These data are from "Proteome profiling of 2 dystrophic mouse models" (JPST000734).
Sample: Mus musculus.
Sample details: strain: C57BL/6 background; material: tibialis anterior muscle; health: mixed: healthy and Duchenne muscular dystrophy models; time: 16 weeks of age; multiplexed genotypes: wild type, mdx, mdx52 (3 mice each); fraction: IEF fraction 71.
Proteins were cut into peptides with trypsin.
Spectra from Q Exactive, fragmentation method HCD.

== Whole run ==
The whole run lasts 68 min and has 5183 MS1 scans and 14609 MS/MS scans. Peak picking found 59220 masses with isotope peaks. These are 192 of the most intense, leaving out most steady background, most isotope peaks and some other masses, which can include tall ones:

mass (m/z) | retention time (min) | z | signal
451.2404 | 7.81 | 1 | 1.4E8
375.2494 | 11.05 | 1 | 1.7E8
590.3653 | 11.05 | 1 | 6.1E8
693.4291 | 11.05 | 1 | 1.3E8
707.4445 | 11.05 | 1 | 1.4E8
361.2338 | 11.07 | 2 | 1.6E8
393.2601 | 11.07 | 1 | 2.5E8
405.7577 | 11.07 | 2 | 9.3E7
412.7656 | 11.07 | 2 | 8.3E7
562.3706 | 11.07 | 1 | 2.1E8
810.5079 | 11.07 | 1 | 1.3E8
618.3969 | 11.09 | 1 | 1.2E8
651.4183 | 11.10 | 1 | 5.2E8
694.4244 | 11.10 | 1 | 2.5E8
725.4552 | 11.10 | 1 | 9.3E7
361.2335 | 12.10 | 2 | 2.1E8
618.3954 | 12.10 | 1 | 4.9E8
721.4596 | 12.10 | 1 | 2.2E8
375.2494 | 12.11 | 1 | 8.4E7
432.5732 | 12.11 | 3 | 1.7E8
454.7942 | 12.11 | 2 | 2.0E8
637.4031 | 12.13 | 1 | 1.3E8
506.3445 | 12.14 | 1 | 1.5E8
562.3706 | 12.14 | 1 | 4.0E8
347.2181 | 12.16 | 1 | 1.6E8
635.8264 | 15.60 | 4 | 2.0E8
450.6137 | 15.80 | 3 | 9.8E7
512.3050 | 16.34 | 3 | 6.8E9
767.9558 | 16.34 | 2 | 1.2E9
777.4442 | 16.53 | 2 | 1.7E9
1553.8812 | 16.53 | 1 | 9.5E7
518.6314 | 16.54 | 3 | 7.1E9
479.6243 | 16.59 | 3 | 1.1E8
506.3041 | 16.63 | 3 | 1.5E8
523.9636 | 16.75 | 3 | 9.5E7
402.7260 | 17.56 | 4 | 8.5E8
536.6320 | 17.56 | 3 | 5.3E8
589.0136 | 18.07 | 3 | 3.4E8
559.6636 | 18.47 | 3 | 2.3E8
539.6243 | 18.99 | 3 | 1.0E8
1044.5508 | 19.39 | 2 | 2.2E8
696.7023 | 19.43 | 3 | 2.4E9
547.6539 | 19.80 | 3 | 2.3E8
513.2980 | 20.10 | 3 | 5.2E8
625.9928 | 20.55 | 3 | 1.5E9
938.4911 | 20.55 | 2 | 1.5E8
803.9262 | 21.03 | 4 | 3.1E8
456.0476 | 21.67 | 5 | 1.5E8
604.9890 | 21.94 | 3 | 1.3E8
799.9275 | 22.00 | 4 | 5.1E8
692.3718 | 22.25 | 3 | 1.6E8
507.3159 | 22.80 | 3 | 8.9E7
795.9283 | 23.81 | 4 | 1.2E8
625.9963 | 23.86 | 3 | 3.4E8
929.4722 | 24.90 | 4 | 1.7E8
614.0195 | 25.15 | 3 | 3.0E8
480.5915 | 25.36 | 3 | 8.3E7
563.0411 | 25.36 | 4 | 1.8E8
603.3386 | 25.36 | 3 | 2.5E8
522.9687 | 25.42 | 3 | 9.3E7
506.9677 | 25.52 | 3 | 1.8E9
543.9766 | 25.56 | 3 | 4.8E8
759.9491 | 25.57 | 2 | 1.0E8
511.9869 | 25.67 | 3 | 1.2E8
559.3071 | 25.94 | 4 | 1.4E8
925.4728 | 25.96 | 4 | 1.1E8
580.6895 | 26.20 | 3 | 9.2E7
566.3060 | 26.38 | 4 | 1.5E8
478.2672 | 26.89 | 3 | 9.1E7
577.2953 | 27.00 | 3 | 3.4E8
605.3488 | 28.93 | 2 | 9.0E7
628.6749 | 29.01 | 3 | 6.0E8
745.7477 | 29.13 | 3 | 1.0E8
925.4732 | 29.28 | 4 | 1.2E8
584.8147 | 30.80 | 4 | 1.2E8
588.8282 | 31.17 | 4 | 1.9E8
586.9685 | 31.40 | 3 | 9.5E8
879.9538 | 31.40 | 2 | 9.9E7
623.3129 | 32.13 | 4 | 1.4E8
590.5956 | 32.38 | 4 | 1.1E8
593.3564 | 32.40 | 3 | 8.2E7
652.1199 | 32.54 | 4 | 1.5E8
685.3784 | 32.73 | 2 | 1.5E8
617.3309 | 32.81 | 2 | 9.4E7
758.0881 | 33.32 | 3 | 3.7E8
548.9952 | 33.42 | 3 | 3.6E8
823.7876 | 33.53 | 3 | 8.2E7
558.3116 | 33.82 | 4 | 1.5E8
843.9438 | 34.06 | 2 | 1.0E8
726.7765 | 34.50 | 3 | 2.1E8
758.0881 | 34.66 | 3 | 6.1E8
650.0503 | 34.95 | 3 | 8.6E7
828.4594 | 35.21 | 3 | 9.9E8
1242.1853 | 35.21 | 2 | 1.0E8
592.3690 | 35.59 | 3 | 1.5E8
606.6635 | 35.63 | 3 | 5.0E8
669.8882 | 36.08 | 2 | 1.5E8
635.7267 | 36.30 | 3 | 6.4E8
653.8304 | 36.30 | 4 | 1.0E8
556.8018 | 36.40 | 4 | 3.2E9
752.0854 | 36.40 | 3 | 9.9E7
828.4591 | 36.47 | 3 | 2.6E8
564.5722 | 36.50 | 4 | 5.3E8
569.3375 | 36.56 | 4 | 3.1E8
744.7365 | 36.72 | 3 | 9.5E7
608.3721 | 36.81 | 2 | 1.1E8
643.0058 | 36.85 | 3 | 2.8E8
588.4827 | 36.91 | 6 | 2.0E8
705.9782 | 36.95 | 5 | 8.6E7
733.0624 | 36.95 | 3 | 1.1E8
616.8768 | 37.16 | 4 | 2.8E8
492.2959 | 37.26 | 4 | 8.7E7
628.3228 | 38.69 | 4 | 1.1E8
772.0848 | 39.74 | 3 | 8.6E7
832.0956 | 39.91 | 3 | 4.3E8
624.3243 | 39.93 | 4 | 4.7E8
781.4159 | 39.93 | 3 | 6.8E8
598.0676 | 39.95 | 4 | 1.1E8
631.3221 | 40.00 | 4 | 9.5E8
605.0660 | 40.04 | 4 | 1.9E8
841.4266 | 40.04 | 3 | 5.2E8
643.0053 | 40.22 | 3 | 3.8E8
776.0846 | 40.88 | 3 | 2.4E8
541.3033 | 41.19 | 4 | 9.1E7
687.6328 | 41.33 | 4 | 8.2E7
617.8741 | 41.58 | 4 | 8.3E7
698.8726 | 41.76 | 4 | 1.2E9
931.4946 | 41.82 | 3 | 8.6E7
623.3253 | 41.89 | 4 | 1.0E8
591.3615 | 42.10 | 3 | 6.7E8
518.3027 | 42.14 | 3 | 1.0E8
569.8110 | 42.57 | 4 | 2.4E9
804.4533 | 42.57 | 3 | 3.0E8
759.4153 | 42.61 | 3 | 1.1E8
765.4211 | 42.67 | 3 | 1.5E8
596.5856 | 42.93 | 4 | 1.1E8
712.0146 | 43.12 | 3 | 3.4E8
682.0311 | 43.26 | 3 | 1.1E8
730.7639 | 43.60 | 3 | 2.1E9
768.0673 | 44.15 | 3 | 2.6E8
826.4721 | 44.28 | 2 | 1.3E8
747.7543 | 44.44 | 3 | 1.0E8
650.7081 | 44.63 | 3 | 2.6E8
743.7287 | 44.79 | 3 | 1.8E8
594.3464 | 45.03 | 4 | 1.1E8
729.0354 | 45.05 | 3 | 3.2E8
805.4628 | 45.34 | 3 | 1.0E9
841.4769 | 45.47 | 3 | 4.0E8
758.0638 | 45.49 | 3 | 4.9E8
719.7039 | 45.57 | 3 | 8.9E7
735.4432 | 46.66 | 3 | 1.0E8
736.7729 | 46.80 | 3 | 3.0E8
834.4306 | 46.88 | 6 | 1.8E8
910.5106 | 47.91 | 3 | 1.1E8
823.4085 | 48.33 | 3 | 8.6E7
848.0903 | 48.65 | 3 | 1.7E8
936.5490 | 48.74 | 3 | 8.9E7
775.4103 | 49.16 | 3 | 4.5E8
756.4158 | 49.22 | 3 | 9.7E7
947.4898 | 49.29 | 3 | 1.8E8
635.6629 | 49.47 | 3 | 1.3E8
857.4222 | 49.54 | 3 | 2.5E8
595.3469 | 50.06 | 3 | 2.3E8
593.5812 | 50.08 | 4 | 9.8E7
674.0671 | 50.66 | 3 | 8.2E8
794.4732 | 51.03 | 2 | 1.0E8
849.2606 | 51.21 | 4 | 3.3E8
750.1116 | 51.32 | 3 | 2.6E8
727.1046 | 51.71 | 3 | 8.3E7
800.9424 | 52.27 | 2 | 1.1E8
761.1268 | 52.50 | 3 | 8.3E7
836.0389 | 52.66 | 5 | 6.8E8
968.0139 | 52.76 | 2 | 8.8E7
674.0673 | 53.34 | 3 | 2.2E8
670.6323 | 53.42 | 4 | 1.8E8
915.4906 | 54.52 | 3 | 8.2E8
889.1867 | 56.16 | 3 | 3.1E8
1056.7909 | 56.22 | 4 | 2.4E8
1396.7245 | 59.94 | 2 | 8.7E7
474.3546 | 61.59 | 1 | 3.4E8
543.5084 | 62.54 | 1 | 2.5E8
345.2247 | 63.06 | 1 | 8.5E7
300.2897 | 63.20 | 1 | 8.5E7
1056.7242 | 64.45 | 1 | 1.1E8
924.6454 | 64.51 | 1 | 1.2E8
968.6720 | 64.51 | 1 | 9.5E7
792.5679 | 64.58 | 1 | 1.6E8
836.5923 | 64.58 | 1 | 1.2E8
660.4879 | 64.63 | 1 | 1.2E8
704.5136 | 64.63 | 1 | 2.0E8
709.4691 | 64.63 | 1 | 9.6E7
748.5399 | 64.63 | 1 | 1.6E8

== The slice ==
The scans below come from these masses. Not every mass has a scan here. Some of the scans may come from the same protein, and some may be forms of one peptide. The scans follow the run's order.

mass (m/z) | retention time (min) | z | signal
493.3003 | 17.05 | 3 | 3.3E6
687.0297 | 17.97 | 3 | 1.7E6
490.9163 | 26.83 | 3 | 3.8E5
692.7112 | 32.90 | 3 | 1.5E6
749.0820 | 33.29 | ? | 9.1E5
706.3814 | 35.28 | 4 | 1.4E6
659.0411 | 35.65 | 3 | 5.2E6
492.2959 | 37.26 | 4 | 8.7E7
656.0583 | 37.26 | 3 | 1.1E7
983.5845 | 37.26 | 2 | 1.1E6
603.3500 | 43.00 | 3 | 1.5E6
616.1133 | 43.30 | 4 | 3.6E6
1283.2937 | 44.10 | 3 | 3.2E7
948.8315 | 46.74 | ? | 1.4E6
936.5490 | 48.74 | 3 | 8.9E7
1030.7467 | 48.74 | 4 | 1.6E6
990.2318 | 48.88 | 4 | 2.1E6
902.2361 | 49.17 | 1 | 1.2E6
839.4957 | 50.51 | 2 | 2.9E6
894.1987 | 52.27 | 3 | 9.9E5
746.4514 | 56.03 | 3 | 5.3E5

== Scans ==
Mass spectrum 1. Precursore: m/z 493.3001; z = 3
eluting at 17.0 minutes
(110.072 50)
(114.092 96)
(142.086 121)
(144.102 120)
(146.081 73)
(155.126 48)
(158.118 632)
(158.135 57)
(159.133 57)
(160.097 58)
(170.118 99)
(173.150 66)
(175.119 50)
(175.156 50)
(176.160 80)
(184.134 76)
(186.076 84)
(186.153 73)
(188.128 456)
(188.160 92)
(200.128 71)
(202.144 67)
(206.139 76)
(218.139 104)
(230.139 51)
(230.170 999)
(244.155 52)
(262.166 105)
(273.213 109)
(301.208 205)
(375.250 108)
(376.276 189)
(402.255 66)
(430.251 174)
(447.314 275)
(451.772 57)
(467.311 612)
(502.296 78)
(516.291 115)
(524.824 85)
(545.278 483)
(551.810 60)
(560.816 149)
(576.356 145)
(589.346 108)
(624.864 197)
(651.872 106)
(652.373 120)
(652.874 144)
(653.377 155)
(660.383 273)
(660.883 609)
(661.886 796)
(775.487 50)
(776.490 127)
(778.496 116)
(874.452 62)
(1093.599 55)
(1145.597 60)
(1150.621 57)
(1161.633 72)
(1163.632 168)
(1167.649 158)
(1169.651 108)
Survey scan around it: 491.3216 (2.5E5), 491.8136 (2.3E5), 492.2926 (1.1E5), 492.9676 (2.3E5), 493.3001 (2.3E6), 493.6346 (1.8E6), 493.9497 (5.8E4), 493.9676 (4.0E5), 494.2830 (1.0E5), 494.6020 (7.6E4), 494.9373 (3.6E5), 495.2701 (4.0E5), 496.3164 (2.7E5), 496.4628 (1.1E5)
Leading candidate: [TMT6plex]-AEDK[TMT6plex]EAK[TMT6plex]
Probability correct: 99%
Fragment annotation: 230.170 -> intact tag, 273.213 -> a1, 301.208 -> b1, 376.276 -> y1, 402.255 -> a2, 430.251 -> b2, 447.314 -> y2, 451.772 -> b4²⁺, 467.311 -> y4²⁺, 516.291 -> b5²⁺, 524.824 -> y5²⁺, 545.278 -> b3, 551.810 -> b6²⁺, 576.356 -> y3, 589.346 -> y6²⁺

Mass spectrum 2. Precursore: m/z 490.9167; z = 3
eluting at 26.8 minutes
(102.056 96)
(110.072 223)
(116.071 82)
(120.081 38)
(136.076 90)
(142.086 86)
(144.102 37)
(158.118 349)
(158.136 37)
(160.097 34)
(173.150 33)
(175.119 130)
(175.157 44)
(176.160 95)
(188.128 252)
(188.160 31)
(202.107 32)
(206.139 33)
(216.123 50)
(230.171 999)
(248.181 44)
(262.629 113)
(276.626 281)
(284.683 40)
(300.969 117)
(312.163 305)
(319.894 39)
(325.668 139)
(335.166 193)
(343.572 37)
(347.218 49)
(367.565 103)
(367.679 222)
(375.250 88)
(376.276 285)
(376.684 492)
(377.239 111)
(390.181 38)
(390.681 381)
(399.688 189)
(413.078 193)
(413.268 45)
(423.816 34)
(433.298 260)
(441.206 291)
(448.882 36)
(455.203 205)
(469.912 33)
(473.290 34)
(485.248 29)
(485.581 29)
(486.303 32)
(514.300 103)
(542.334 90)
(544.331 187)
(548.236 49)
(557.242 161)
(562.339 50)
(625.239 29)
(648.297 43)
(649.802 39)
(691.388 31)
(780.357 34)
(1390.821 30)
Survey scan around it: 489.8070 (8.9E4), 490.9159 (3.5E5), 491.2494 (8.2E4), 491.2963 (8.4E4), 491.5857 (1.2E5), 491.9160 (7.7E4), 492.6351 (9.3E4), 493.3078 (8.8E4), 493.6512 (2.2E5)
Leading candidate: [TMT6plex]-FHVEEEGK[TMT6plex], carrying a calcium ion in place of two protons (+37.947 Da) at an undetermined site
Probability correct: 90%
Fragment annotation: 102.056 -> Imm-E, 110.072 -> Imm-H, 120.081 -> Imm-F, 230.171 -> intact tag, 376.276 -> y1, 377.239 -> b1, 390.681 -> b4²⁺, 433.298 -> y2, 455.203 -> b5²⁺, 486.303 -> a2, 514.300 -> b2, 544.331 -> y3-H2O, 548.236 -> b7²⁺, 562.339 -> y3, 691.388 -> y4, 780.357 -> b4

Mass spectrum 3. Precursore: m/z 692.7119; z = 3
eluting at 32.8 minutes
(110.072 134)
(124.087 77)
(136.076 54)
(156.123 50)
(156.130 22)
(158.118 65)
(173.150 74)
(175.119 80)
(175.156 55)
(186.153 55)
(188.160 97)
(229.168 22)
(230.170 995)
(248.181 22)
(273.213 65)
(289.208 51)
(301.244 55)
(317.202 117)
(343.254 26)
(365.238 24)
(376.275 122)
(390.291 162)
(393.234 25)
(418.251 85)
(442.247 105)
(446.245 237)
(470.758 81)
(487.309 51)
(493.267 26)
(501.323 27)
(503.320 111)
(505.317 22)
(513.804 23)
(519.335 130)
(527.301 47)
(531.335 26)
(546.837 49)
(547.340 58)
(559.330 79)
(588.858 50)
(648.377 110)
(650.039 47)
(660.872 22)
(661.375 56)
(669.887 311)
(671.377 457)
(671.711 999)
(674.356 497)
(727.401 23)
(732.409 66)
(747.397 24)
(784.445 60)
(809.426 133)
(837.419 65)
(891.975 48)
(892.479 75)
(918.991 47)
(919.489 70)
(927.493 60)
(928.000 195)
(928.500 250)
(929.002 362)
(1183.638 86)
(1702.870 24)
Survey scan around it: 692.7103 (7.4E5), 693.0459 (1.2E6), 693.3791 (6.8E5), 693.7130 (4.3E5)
Leading candidate: [TMT6plex]-SELDYM[Oxidation]SK[TMT6plex]EE[Methyl]K[TMT6plex]
Probability correct: 80%
Runners-up: [TMT6plex]-SELDYM[Oxidation]SK[TMT6plex]E[Methyl]EK[TMT6plex] (prob. 10%)
The doubt is over which residue is modified.
Fragment annotation, taking the likeliest candidate: 136.076 -> Imm-Y, 230.170 -> intact tag, 289.208 -> a1, 317.202 -> b1, 376.275 -> y1, 418.251 -> a2, 446.245 -> b2, 501.323 -> y2-H2O, 503.320 -> y4²⁺, 519.335 -> y2, 531.335 -> a3, 546.837 -> y5²⁺, 547.340 -> y5²⁺+i, 559.330 -> b3, 648.377 -> y3, 671.377 -> parent-CH4SO³⁺, 671.711 -> parent-CH4SO³⁺+i, 674.356 -> b4, 809.426 -> a5, 837.419 -> b5

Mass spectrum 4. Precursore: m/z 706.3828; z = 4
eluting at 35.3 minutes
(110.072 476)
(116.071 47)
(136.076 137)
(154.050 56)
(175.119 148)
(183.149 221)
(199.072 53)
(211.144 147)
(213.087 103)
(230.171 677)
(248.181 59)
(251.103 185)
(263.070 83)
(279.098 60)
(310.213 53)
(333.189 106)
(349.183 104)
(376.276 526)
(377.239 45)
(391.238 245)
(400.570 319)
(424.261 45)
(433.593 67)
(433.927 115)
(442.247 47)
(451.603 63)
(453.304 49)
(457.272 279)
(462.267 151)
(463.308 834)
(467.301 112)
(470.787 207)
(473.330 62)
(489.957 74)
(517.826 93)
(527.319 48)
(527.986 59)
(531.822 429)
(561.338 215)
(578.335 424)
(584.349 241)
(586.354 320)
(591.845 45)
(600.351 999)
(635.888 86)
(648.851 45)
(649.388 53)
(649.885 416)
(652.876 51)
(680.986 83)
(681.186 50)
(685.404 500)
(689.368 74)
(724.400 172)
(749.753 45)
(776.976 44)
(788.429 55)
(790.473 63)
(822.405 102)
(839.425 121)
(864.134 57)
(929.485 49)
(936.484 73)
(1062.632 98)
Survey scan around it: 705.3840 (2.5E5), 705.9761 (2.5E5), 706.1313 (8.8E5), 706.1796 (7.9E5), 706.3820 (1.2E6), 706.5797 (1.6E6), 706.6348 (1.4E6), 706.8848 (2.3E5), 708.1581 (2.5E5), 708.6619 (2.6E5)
Leading candidate: [TMT6plex]-K[TMT6plex]FAQEHVAPLVSSM[Oxidation]DEN[Deamidated]SK[TMT6plex] as its M+1 isotope
Probability correct: 60%
Fragment annotation: 110.072 -> Imm-H, 183.149 -> internal-PL-CO, 211.144 -> internal-PL, 230.171 -> intact tag, 263.070 -> internal-M[Oxidation]D, 310.213 -> internal-PLV, 376.276 -> y1, 400.570 -> b6³⁺, 433.593 -> b7³⁺, 433.927 -> b7³⁺+i, 457.272 -> b8³⁺, 463.308 -> y2, 467.301 -> b4²⁺, 527.319 -> b10³⁺, 531.822 -> b5²⁺, 578.335 -> y3, 600.351 -> b6²⁺, 649.885 -> b7²⁺, 685.404 -> b8²⁺, 689.368 -> y4-H2O, 790.473 -> b10²⁺, 822.405 -> y5, 1062.632 -> b5

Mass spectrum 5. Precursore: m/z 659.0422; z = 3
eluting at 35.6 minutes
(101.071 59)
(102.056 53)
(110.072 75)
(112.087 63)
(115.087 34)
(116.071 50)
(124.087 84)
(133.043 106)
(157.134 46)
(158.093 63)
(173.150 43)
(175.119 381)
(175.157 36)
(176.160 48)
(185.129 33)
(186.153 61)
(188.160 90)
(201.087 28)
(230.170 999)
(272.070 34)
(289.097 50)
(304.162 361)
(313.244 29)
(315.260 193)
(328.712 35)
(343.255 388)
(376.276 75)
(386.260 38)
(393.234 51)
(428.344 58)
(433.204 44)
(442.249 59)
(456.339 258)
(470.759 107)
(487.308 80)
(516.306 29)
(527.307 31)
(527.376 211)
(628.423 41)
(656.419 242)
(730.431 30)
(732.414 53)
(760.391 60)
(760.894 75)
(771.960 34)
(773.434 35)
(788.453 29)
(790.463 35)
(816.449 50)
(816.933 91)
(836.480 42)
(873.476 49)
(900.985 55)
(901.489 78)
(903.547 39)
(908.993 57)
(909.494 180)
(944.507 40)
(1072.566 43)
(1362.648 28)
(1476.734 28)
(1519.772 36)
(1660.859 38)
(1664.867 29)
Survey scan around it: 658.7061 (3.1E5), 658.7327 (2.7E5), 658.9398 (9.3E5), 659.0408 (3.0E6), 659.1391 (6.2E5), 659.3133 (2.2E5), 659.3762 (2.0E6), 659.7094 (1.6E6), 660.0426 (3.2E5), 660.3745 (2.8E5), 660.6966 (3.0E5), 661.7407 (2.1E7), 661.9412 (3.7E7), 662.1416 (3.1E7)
Leading candidate: [TMT6plex]-LIAEC[Carbamidomethyl]QQLK[TMT6plex]EER
Probability correct: 99%
Fragment annotation: 101.071 -> Imm-Q, 102.056 -> Imm-E, 112.087 -> Imm-R-NH3, 133.043 -> Imm-C(cam), 157.134 -> internal-IA-CO, 158.093 -> y1-NH3, 175.119 -> y1, 185.129 -> internal-IA, 201.087 -> internal-AE, 230.170 -> intact tag, 289.097 -> internal-C[Carbamidomethyl]Q, 304.162 -> y2, 315.260 -> a1, 343.255 -> b1, 428.344 -> a2, 433.204 -> y3, 456.339 -> b2, 487.308 -> internal-K[TMT6plex]E, 516.306 -> y6²⁺, 527.376 -> b3, 628.423 -> a4, 656.419 -> b4, 760.391 -> y10²⁺, 760.894 -> y10²⁺+i, 771.960 -> b9²⁺, 773.434 -> y4-NH3, 788.453 -> a5, 790.463 -> y4, 816.449 -> b5, 816.933 -> y11²⁺, 836.480 -> b10²⁺, 903.547 -> y5, 944.507 -> b6, 1072.566 -> b7, 1519.772 -> y10

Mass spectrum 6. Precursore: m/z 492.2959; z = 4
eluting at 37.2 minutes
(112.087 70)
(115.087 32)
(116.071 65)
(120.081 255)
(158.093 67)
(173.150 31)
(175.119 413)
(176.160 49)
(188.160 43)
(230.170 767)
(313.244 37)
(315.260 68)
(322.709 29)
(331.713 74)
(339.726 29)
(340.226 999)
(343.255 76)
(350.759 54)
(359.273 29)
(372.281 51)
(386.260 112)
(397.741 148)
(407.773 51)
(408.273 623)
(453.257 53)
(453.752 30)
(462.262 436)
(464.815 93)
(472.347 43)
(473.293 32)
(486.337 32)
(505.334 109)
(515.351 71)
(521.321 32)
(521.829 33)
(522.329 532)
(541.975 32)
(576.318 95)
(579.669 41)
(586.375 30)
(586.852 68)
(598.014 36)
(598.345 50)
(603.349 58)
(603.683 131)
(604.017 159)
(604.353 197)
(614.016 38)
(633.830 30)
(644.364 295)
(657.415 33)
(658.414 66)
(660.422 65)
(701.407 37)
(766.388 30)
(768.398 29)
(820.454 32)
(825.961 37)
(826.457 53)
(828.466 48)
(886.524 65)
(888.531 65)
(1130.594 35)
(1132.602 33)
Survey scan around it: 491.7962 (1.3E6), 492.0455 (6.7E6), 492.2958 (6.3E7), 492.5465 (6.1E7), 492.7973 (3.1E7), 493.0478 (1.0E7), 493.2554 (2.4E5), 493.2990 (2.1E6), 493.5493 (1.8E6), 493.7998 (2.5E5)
Leading candidate: [TMT6plex]-LK[TMT6plex]DIDEDFK[TMT6plex]R
Probability correct: 99%
Fragment annotation: 112.087 -> Imm-R-NH3, 120.081 -> Imm-F, 158.093 -> y1-NH3, 175.119 -> y1, 230.170 -> intact tag, 315.260 -> a1, 331.713 -> y3-NH3²⁺, 340.226 -> y3²⁺, 343.255 -> b1, 350.759 -> b2²⁺, 397.741 -> y4²⁺, 408.273 -> b3²⁺, 453.257 -> y5-H2O²⁺, 453.752 -> y5-NH3²⁺, 462.262 -> y5²⁺, 464.815 -> b4²⁺, 473.293 -> internal-K[TMT6plex]D, 505.334 -> internal-FK[TMT6plex], 515.351 -> y2-NH3, 522.329 -> b5²⁺, 541.975 -> y9³⁺, 576.318 -> y7²⁺, 586.375 -> internal-K[TMT6plex]DI, 586.852 -> b6²⁺, 633.830 -> y8²⁺, 644.364 -> b7²⁺, 701.407 -> internal-K[TMT6plex]DID

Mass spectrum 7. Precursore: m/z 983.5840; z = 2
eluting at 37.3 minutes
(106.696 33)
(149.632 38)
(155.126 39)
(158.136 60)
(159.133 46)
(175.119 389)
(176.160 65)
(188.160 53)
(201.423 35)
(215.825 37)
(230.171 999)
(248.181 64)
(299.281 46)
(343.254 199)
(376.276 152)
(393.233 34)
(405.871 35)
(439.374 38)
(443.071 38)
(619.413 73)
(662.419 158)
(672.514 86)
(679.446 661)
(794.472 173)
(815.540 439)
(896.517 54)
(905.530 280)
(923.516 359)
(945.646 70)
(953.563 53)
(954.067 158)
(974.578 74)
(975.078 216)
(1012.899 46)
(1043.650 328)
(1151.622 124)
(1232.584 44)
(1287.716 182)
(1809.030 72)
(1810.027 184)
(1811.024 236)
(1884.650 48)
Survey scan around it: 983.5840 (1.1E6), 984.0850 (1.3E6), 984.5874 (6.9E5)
Leading candidate: [TMT6plex]-LK[TMT6plex]DIDEDFK[TMT6plex]R
Probability correct: 99%
Fragment annotation: 175.119 -> y1, 230.171 -> intact tag, 343.254 -> b1, 662.419 -> y3-NH3, 672.514 -> a2, 679.446 -> y3, 794.472 -> y4, 815.540 -> b3, 923.516 -> y5, 974.578 -> parent-H2O²⁺, 975.078 -> parent-NH3²⁺, 1043.650 -> b5, 1151.622 -> y7, 1287.716 -> b7

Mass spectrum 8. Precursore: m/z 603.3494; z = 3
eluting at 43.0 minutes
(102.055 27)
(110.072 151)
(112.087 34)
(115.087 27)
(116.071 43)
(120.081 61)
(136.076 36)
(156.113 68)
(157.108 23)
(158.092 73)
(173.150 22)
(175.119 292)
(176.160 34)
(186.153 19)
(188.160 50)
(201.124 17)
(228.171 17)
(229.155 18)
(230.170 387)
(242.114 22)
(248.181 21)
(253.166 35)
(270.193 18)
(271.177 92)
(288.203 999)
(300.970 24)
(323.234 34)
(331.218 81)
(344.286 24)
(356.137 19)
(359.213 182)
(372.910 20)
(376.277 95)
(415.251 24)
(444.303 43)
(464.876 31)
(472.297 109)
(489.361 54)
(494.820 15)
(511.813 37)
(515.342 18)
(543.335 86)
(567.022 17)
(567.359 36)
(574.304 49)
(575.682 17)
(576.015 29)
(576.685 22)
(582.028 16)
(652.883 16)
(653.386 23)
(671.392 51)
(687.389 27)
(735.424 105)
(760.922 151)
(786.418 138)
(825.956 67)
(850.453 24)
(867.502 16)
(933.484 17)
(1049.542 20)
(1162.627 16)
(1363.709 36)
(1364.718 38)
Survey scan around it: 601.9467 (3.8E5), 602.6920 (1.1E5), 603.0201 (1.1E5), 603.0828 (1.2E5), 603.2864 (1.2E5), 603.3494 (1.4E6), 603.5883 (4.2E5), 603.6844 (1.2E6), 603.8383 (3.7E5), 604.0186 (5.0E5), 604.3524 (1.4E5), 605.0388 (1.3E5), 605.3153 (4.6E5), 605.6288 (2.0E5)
Leading candidate: not identified

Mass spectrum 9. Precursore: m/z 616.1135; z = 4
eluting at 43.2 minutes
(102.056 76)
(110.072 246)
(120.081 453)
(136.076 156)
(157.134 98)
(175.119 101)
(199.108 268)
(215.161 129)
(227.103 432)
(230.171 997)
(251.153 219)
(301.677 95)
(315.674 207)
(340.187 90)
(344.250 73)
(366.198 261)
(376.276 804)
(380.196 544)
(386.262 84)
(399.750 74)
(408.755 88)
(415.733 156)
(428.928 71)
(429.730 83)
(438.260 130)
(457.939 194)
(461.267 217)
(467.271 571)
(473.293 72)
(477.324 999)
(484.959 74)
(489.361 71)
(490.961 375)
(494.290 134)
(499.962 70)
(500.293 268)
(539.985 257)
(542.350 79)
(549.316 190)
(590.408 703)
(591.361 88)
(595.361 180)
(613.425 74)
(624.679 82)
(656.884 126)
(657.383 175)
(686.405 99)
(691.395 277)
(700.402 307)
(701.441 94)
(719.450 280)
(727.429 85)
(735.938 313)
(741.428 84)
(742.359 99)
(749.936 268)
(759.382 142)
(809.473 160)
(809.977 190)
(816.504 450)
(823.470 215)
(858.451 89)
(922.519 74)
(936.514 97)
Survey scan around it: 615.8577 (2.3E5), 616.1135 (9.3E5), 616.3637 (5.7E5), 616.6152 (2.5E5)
Leading candidate: [TMT6plex]-RDEEVPK[TMT6plex]SVFPELTK[TMT6plex]
Probability correct: 99%
Fragment annotation: 102.056 -> Imm-E, 120.081 -> Imm-F, 199.108 -> internal-PE-CO, 227.103 -> internal-PE, 230.171 -> intact tag, 251.153 -> b2²⁺, 315.674 -> b3²⁺, 340.187 -> internal-PEL, 376.276 -> y1, 380.196 -> b4²⁺, 399.750 -> y5-H2O²⁺, 408.755 -> y5²⁺, 429.730 -> b5²⁺, 438.260 -> b7³⁺, 467.271 -> b8³⁺, 477.324 -> y2, 500.293 -> b9³⁺, 542.350 -> internal-PK[TMT6plex]S, 549.316 -> b10³⁺, 590.408 -> y3, 624.679 -> b12³⁺, 656.884 -> b7²⁺, 657.383 -> b7²⁺+i, 691.395 -> b8-H2O²⁺, 700.402 -> b8²⁺, 701.441 -> y4-H2O, 719.450 -> y4, 741.428 -> b9-NH3²⁺, 742.359 -> b4-NH3, 749.936 -> b9²⁺, 759.382 -> b4, 816.504 -> y5, 823.470 -> b10²⁺, 858.451 -> b5, 936.514 -> b12²⁺

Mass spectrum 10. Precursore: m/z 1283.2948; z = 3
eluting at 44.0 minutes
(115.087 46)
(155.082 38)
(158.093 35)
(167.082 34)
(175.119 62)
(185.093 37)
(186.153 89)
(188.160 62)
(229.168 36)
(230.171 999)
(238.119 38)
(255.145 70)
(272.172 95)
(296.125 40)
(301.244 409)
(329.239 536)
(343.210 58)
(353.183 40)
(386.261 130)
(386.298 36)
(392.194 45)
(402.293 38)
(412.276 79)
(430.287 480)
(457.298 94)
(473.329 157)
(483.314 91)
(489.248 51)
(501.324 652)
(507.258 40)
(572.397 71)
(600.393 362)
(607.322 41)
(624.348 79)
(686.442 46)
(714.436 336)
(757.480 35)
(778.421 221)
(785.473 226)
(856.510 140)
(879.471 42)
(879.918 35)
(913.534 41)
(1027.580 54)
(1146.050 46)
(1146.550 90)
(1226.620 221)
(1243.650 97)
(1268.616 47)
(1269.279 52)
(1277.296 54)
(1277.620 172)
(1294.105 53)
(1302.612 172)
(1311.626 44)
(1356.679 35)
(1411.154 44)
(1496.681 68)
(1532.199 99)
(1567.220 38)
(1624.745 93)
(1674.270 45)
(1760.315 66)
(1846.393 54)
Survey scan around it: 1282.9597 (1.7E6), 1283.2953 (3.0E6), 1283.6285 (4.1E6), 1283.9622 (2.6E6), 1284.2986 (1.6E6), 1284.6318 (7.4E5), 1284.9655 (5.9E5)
Leading candidate: [TMT6plex]-VTAVNAAGNSEPSEASNFISC[Carbamidomethyl]REPSYTPGPPSAPR as its M+1 isotope
Probability correct: 90%
Runners-up: [TMT6plex]-VTAVNAAGNSEPSEASN[Deamidated]FISC[Carbamidomethyl]REPSYTPGPPSAPR (prob. 5%)
Either deamidation, or the instrument picked a heavier isotope.
Fragment annotation, taking the likeliest candidate: 155.082 -> internal-PG, 158.093 -> y1-NH3, 167.082 -> internal-PS-H2O, 175.119 -> y1, 185.093 -> internal-PS, 230.171 -> intact tag, 255.145 -> y2-NH3, 272.172 -> y2, 301.244 -> a1, 329.239 -> b1, 343.210 -> y3, 353.183 -> internal-TPGP, 402.293 -> a2, 412.276 -> b2-H2O, 430.287 -> b2, 473.329 -> a3, 483.314 -> b3-H2O, 501.324 -> b3, 507.258 -> internal-PGPPSA, 572.397 -> a4, 600.393 -> b4, 607.322 -> y6-NH3, 624.348 -> y6, 686.442 -> a5, 714.436 -> b5, 757.480 -> a6, 778.421 -> y8, 785.473 -> b6, 856.510 -> b7, 879.471 -> y9, 879.918 -> y16²⁺, 913.534 -> b8, 1027.580 -> b9, 1146.050 -> y21²⁺, 1146.550 -> y21²⁺+i, 1226.620 -> y12, 1243.650 -> b11, 1294.105 -> y24-NH3²⁺, 1302.612 -> y24²⁺, 1567.220 -> y30²⁺

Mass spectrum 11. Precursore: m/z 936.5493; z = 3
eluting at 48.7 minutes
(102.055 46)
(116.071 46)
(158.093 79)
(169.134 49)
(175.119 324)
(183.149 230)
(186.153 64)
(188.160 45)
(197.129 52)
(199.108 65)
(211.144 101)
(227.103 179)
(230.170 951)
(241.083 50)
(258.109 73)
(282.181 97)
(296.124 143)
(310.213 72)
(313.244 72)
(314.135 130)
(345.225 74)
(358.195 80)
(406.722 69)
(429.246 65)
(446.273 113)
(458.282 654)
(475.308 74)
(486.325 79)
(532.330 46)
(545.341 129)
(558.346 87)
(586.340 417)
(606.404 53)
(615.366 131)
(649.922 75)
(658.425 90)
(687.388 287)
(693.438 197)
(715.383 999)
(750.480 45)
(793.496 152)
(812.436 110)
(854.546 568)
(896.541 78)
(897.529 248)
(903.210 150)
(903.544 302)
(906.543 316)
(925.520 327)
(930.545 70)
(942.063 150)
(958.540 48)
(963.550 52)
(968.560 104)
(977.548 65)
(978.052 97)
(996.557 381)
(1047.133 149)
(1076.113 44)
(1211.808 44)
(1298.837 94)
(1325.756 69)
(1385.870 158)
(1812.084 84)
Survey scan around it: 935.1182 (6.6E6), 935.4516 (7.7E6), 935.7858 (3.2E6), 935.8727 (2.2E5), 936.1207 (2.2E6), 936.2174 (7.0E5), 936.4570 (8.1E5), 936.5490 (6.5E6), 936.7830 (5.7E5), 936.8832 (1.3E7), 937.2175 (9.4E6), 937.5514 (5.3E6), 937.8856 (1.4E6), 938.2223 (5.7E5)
Leading candidate: [TMT6plex]-K[Succinyl]QEPIAPESISSK[TMT6plex]PVIVTGLR
Probability correct: 90%
Fragment annotation: 102.055 -> Imm-E, 158.093 -> y1-NH3, 169.134 -> internal-PV-CO, 175.119 -> y1, 183.149 -> internal-PI-CO, 197.129 -> internal-PV, 199.108 -> internal-EP-CO, 211.144 -> internal-PI, 227.103 -> internal-EP, 230.170 -> intact tag, 258.109 -> internal-QE, 282.181 -> internal-PIA, 296.124 -> internal-PES-H2O, 310.213 -> internal-PVI, 314.135 -> internal-PES, 345.225 -> y3, 358.195 -> b3²⁺, 406.722 -> b4²⁺, 429.246 -> y4-NH3, 446.273 -> y4, 458.282 -> b1, 532.330 -> internal-SSK[TMT6plex], 545.341 -> y5, 558.346 -> a2, 586.340 -> b2, 606.404 -> y9²⁺, 649.922 -> y10²⁺, 658.425 -> y6, 687.388 -> a3, 693.438 -> y11²⁺, 715.383 -> b3, 793.496 -> y13²⁺, 812.436 -> b4, 854.546 -> y8, 897.529 -> a5, 906.543 -> y15²⁺, 925.520 -> b5, 930.545 -> parent-H2O³⁺, 942.063 -> y16²⁺, 968.560 -> a6, 977.548 -> b13²⁺, 978.052 -> b13²⁺+i, 996.557 -> b6, 1047.133 -> y18²⁺, 1211.808 -> y9, 1298.837 -> y10, 1385.870 -> y11, 1812.084 -> y15

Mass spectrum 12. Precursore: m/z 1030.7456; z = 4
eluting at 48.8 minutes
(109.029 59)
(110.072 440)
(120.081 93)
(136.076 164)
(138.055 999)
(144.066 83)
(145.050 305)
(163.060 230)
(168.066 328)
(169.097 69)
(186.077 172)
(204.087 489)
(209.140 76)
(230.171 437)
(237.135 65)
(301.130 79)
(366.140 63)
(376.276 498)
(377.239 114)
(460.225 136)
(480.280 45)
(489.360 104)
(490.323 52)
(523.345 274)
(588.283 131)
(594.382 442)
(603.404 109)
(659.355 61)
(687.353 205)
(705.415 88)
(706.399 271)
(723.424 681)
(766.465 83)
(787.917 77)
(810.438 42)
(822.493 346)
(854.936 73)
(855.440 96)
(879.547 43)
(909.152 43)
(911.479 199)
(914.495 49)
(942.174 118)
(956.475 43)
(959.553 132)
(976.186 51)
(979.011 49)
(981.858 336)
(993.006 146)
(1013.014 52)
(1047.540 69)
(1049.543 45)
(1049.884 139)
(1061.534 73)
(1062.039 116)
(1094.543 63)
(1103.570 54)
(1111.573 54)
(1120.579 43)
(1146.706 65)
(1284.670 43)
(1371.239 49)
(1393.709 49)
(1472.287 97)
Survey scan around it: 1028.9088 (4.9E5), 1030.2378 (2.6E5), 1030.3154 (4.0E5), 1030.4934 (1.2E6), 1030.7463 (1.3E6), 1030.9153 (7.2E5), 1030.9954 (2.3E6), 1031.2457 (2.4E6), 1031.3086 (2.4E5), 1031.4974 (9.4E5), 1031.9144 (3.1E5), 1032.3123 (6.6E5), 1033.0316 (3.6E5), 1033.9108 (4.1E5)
Leading candidate: [TMT6plex]-FLTDVERN[Glycan:HexNAc2Hex6]ETALYHVEAFK[TMT6plex] as its M+1 isotope
Probability correct: 90%
Fragment annotation: 110.072 -> Imm-H, 120.081 -> Imm-F, 136.076 -> Imm-Y, 138.055 -> HexNAc fragment oxonium, 144.066 -> HexNAc fragment oxonium, 168.066 -> HexNAc-2H2O oxonium, 186.077 -> HexNAc-H2O oxonium, 204.087 -> HexNAc oxonium, 209.140 -> internal-HV-CO, 230.171 -> intact tag, 237.135 -> internal-HV, 301.130 -> internal-YH, 366.140 -> HexHexNAc oxonium, 376.276 -> y1, 377.239 -> b1, 480.280 -> y6²⁺, 490.323 -> b2, 523.345 -> y2, 594.382 -> y3, 705.415 -> y4-H2O, 706.399 -> b4, 723.424 -> y4, 822.493 -> y5, 959.553 -> y6, 981.858 -> Y1³⁺, 1049.543 -> Y2³⁺, 1049.884 -> Y2³⁺+i, 1103.570 -> Y3³⁺, 1472.287 -> Y1²⁺

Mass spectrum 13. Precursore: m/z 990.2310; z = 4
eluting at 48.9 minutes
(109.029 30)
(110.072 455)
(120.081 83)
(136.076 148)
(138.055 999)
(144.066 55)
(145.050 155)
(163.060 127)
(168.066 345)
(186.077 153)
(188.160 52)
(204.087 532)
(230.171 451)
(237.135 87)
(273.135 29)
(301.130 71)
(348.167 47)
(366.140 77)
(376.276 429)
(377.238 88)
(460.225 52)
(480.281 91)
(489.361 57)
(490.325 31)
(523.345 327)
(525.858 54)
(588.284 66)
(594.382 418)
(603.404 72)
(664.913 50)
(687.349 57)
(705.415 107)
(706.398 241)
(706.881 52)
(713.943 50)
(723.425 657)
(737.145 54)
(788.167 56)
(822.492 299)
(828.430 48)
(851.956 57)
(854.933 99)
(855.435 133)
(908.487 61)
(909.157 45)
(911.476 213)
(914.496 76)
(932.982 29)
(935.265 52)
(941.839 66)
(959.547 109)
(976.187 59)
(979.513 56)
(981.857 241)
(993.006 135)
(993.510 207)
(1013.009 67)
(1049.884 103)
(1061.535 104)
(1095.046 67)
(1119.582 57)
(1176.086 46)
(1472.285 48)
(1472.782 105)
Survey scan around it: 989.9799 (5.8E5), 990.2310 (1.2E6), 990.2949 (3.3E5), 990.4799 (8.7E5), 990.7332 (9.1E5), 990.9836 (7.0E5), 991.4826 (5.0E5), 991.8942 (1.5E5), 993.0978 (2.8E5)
Leading candidate: unknown

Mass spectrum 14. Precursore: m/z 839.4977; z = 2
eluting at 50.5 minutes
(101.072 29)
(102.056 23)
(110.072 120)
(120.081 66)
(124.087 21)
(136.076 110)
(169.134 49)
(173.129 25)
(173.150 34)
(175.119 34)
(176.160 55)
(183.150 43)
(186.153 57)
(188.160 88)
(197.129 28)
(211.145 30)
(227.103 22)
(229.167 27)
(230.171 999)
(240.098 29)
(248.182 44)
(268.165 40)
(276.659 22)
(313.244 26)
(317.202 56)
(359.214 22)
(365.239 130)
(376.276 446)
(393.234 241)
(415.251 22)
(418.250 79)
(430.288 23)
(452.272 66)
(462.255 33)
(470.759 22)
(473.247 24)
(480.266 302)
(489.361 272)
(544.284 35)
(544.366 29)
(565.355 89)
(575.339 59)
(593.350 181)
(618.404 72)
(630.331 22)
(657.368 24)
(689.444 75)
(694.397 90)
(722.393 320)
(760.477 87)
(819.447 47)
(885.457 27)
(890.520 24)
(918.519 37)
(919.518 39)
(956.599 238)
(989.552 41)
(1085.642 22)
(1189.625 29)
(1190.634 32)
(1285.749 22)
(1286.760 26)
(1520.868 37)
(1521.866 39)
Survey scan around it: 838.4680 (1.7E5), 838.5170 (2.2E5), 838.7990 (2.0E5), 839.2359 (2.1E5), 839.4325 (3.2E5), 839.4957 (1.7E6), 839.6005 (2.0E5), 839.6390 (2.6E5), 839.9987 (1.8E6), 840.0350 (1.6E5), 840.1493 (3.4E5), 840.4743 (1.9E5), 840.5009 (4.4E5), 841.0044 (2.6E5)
Leading candidate: [TMT6plex]-YSLEPVAAELK[TMT6plex]
Probability correct: 99%
Fragment annotation: 102.056 -> Imm-E, 136.076 -> Imm-Y, 169.134 -> internal-PV-CO, 197.129 -> internal-PV, 227.103 -> internal-EP, 230.171 -> intact tag, 268.165 -> internal-PVA, 365.239 -> a1, 376.276 -> y1, 393.234 -> b1, 452.272 -> a2, 462.255 -> b2-H2O, 480.266 -> b2, 489.361 -> y2, 565.355 -> a3, 575.339 -> b3-H2O, 593.350 -> b3, 618.404 -> y3, 689.444 -> y4, 694.397 -> a4, 722.393 -> b4, 760.477 -> y5, 819.447 -> b5, 890.520 -> a6, 918.519 -> b6, 919.518 -> b6+i, 956.599 -> y7, 989.552 -> b7, 1085.642 -> y8, 1189.625 -> b9, 1190.634 -> b9+i, 1285.749 -> y10, 1286.760 -> y10+i

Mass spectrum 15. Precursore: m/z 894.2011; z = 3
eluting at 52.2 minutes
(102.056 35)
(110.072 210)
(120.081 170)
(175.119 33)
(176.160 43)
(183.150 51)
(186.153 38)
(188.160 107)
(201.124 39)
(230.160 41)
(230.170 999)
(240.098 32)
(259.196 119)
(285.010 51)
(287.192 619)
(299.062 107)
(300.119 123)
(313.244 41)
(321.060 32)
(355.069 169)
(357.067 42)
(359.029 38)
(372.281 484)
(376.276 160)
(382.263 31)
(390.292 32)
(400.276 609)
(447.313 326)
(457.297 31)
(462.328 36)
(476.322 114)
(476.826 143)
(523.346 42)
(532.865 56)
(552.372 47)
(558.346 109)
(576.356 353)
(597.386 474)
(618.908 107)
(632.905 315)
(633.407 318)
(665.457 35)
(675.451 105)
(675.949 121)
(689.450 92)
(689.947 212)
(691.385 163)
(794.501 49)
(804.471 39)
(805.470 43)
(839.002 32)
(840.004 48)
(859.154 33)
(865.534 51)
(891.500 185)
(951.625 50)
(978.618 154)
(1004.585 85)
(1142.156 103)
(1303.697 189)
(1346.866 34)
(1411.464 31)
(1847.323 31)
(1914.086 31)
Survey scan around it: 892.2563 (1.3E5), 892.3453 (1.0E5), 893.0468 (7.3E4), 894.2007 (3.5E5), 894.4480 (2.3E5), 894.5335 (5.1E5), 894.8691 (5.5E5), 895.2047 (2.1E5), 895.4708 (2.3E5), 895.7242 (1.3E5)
Leading candidate: unassigned

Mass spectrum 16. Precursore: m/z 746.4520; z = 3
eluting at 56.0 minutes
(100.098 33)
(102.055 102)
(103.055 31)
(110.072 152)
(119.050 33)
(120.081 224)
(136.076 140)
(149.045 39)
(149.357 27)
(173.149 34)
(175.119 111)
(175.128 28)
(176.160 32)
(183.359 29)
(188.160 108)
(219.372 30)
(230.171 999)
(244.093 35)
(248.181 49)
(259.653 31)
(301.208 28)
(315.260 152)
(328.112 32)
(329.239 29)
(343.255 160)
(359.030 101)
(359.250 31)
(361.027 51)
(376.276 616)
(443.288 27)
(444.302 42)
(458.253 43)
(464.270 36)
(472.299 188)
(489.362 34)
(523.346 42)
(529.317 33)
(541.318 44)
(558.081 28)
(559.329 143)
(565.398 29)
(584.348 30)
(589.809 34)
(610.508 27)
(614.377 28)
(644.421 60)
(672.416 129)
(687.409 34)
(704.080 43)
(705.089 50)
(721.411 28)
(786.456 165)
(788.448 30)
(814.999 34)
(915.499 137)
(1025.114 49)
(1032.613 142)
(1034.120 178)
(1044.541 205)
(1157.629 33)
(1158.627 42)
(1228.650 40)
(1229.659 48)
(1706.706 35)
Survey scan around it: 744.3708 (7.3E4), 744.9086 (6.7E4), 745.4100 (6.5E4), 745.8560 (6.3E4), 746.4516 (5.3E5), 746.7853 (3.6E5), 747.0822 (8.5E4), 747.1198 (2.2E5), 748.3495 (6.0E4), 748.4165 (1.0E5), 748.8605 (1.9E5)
Leading candidate: [TMT6plex]-IESLNEELAYLK[TMT6plex]K[TMT6plex]
Probability correct: 98%
Fragment annotation: 102.055 -> Imm-E, 136.076 -> Imm-Y, 230.171 -> intact tag, 315.260 -> a1, 343.255 -> b1, 359.250 -> y1-NH3, 376.276 -> y1, 444.302 -> a2, 472.299 -> b2, 541.318 -> b3-H2O, 559.329 -> b3, 644.421 -> a4, 672.416 -> b4, 786.456 -> b5, 915.499 -> b6, 1044.541 -> b7, 1157.629 -> b8, 1158.627 -> b8+i

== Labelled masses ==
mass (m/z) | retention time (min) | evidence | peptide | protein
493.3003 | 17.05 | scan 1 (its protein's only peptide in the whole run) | [TMT6plex]-AEDK[TMT6plex]EAK[TMT6plex] | Ddx27 (or a close relative) (rests on one peptide)
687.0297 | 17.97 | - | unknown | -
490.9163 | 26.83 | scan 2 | [TMT6plex]-FHVEEEGK[TMT6plex], carrying a calcium ion in place of two protons (+37.947 Da) at an undetermined site | Pgk1 (or a close relative)
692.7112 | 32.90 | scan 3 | [TMT6plex]-SELDYM[Oxidation]SK[TMT6plex]EE[Methyl]K[TMT6plex] (site uncertain) | Ttn
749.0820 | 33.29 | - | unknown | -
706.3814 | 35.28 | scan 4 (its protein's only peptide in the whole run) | [TMT6plex]-K[TMT6plex]FAQEHVAPLVSSM[Oxidation]DEN[Deamidated]SK[TMT6plex] as its M+1 isotope (uncertain) | Acadsb, if the peptide is right (rests on one peptide)
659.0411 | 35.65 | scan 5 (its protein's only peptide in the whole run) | [TMT6plex]-LIAEC[Carbamidomethyl]QQLK[TMT6plex]EER | Sik3 (rests on one peptide)
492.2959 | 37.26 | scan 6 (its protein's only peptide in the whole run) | [TMT6plex]-LK[TMT6plex]DIDEDFK[TMT6plex]R | Atl2 (rests on one peptide)
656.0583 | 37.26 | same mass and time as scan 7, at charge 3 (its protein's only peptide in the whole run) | [TMT6plex]-LK[TMT6plex]DIDEDFK[TMT6plex]R | Atl2 (rests on one peptide)
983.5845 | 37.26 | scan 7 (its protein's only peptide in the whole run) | [TMT6plex]-LK[TMT6plex]DIDEDFK[TMT6plex]R | Atl2 (rests on one peptide)
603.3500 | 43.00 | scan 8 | unknown | -
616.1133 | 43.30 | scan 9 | [TMT6plex]-RDEEVPK[TMT6plex]SVFPELTK[TMT6plex] | Ttn
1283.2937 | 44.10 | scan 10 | [TMT6plex]-VTAVNAAGNSEPSEASNFISC[Carbamidomethyl]REPSYTPGPPSAPR as its M+1 isotope | Ttn
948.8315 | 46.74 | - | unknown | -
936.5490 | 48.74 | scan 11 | [TMT6plex]-K[Succinyl]QEPIAPESISSK[TMT6plex]PVIVTGLR | Ttn
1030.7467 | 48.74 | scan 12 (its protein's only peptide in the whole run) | [TMT6plex]-FLTDVERN[Glycan:HexNAc2Hex6]ETALYHVEAFK[TMT6plex] as its M+1 isotope | Minpp1 (rests on one peptide)
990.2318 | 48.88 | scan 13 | unknown | -
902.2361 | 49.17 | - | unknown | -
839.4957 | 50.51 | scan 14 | [TMT6plex]-YSLEPVAAELK[TMT6plex] | Pgk1
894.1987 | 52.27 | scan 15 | unknown | -
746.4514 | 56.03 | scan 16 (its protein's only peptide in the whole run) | [TMT6plex]-IESLNEELAYLK[TMT6plex]K[TMT6plex] | Krt10 (or a close relative), a contaminant (rests on one peptide)

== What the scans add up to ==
- Scans 2 and 14: 2 peptides of Phosphoglycerate kinase 1 (Pgk1, P09411). These scans cover residues 76-86 and 124-131 of its 417 residues. 1 of the peptides could also come from a close relative.
- Scans 3, 9, 10 and 11: 4 peptides of Titin (Ttn, A2ASS6). These scans cover residues 31104-31138, 34009-34019, 34265-34279 and 34628-34648 of its 35213 residues.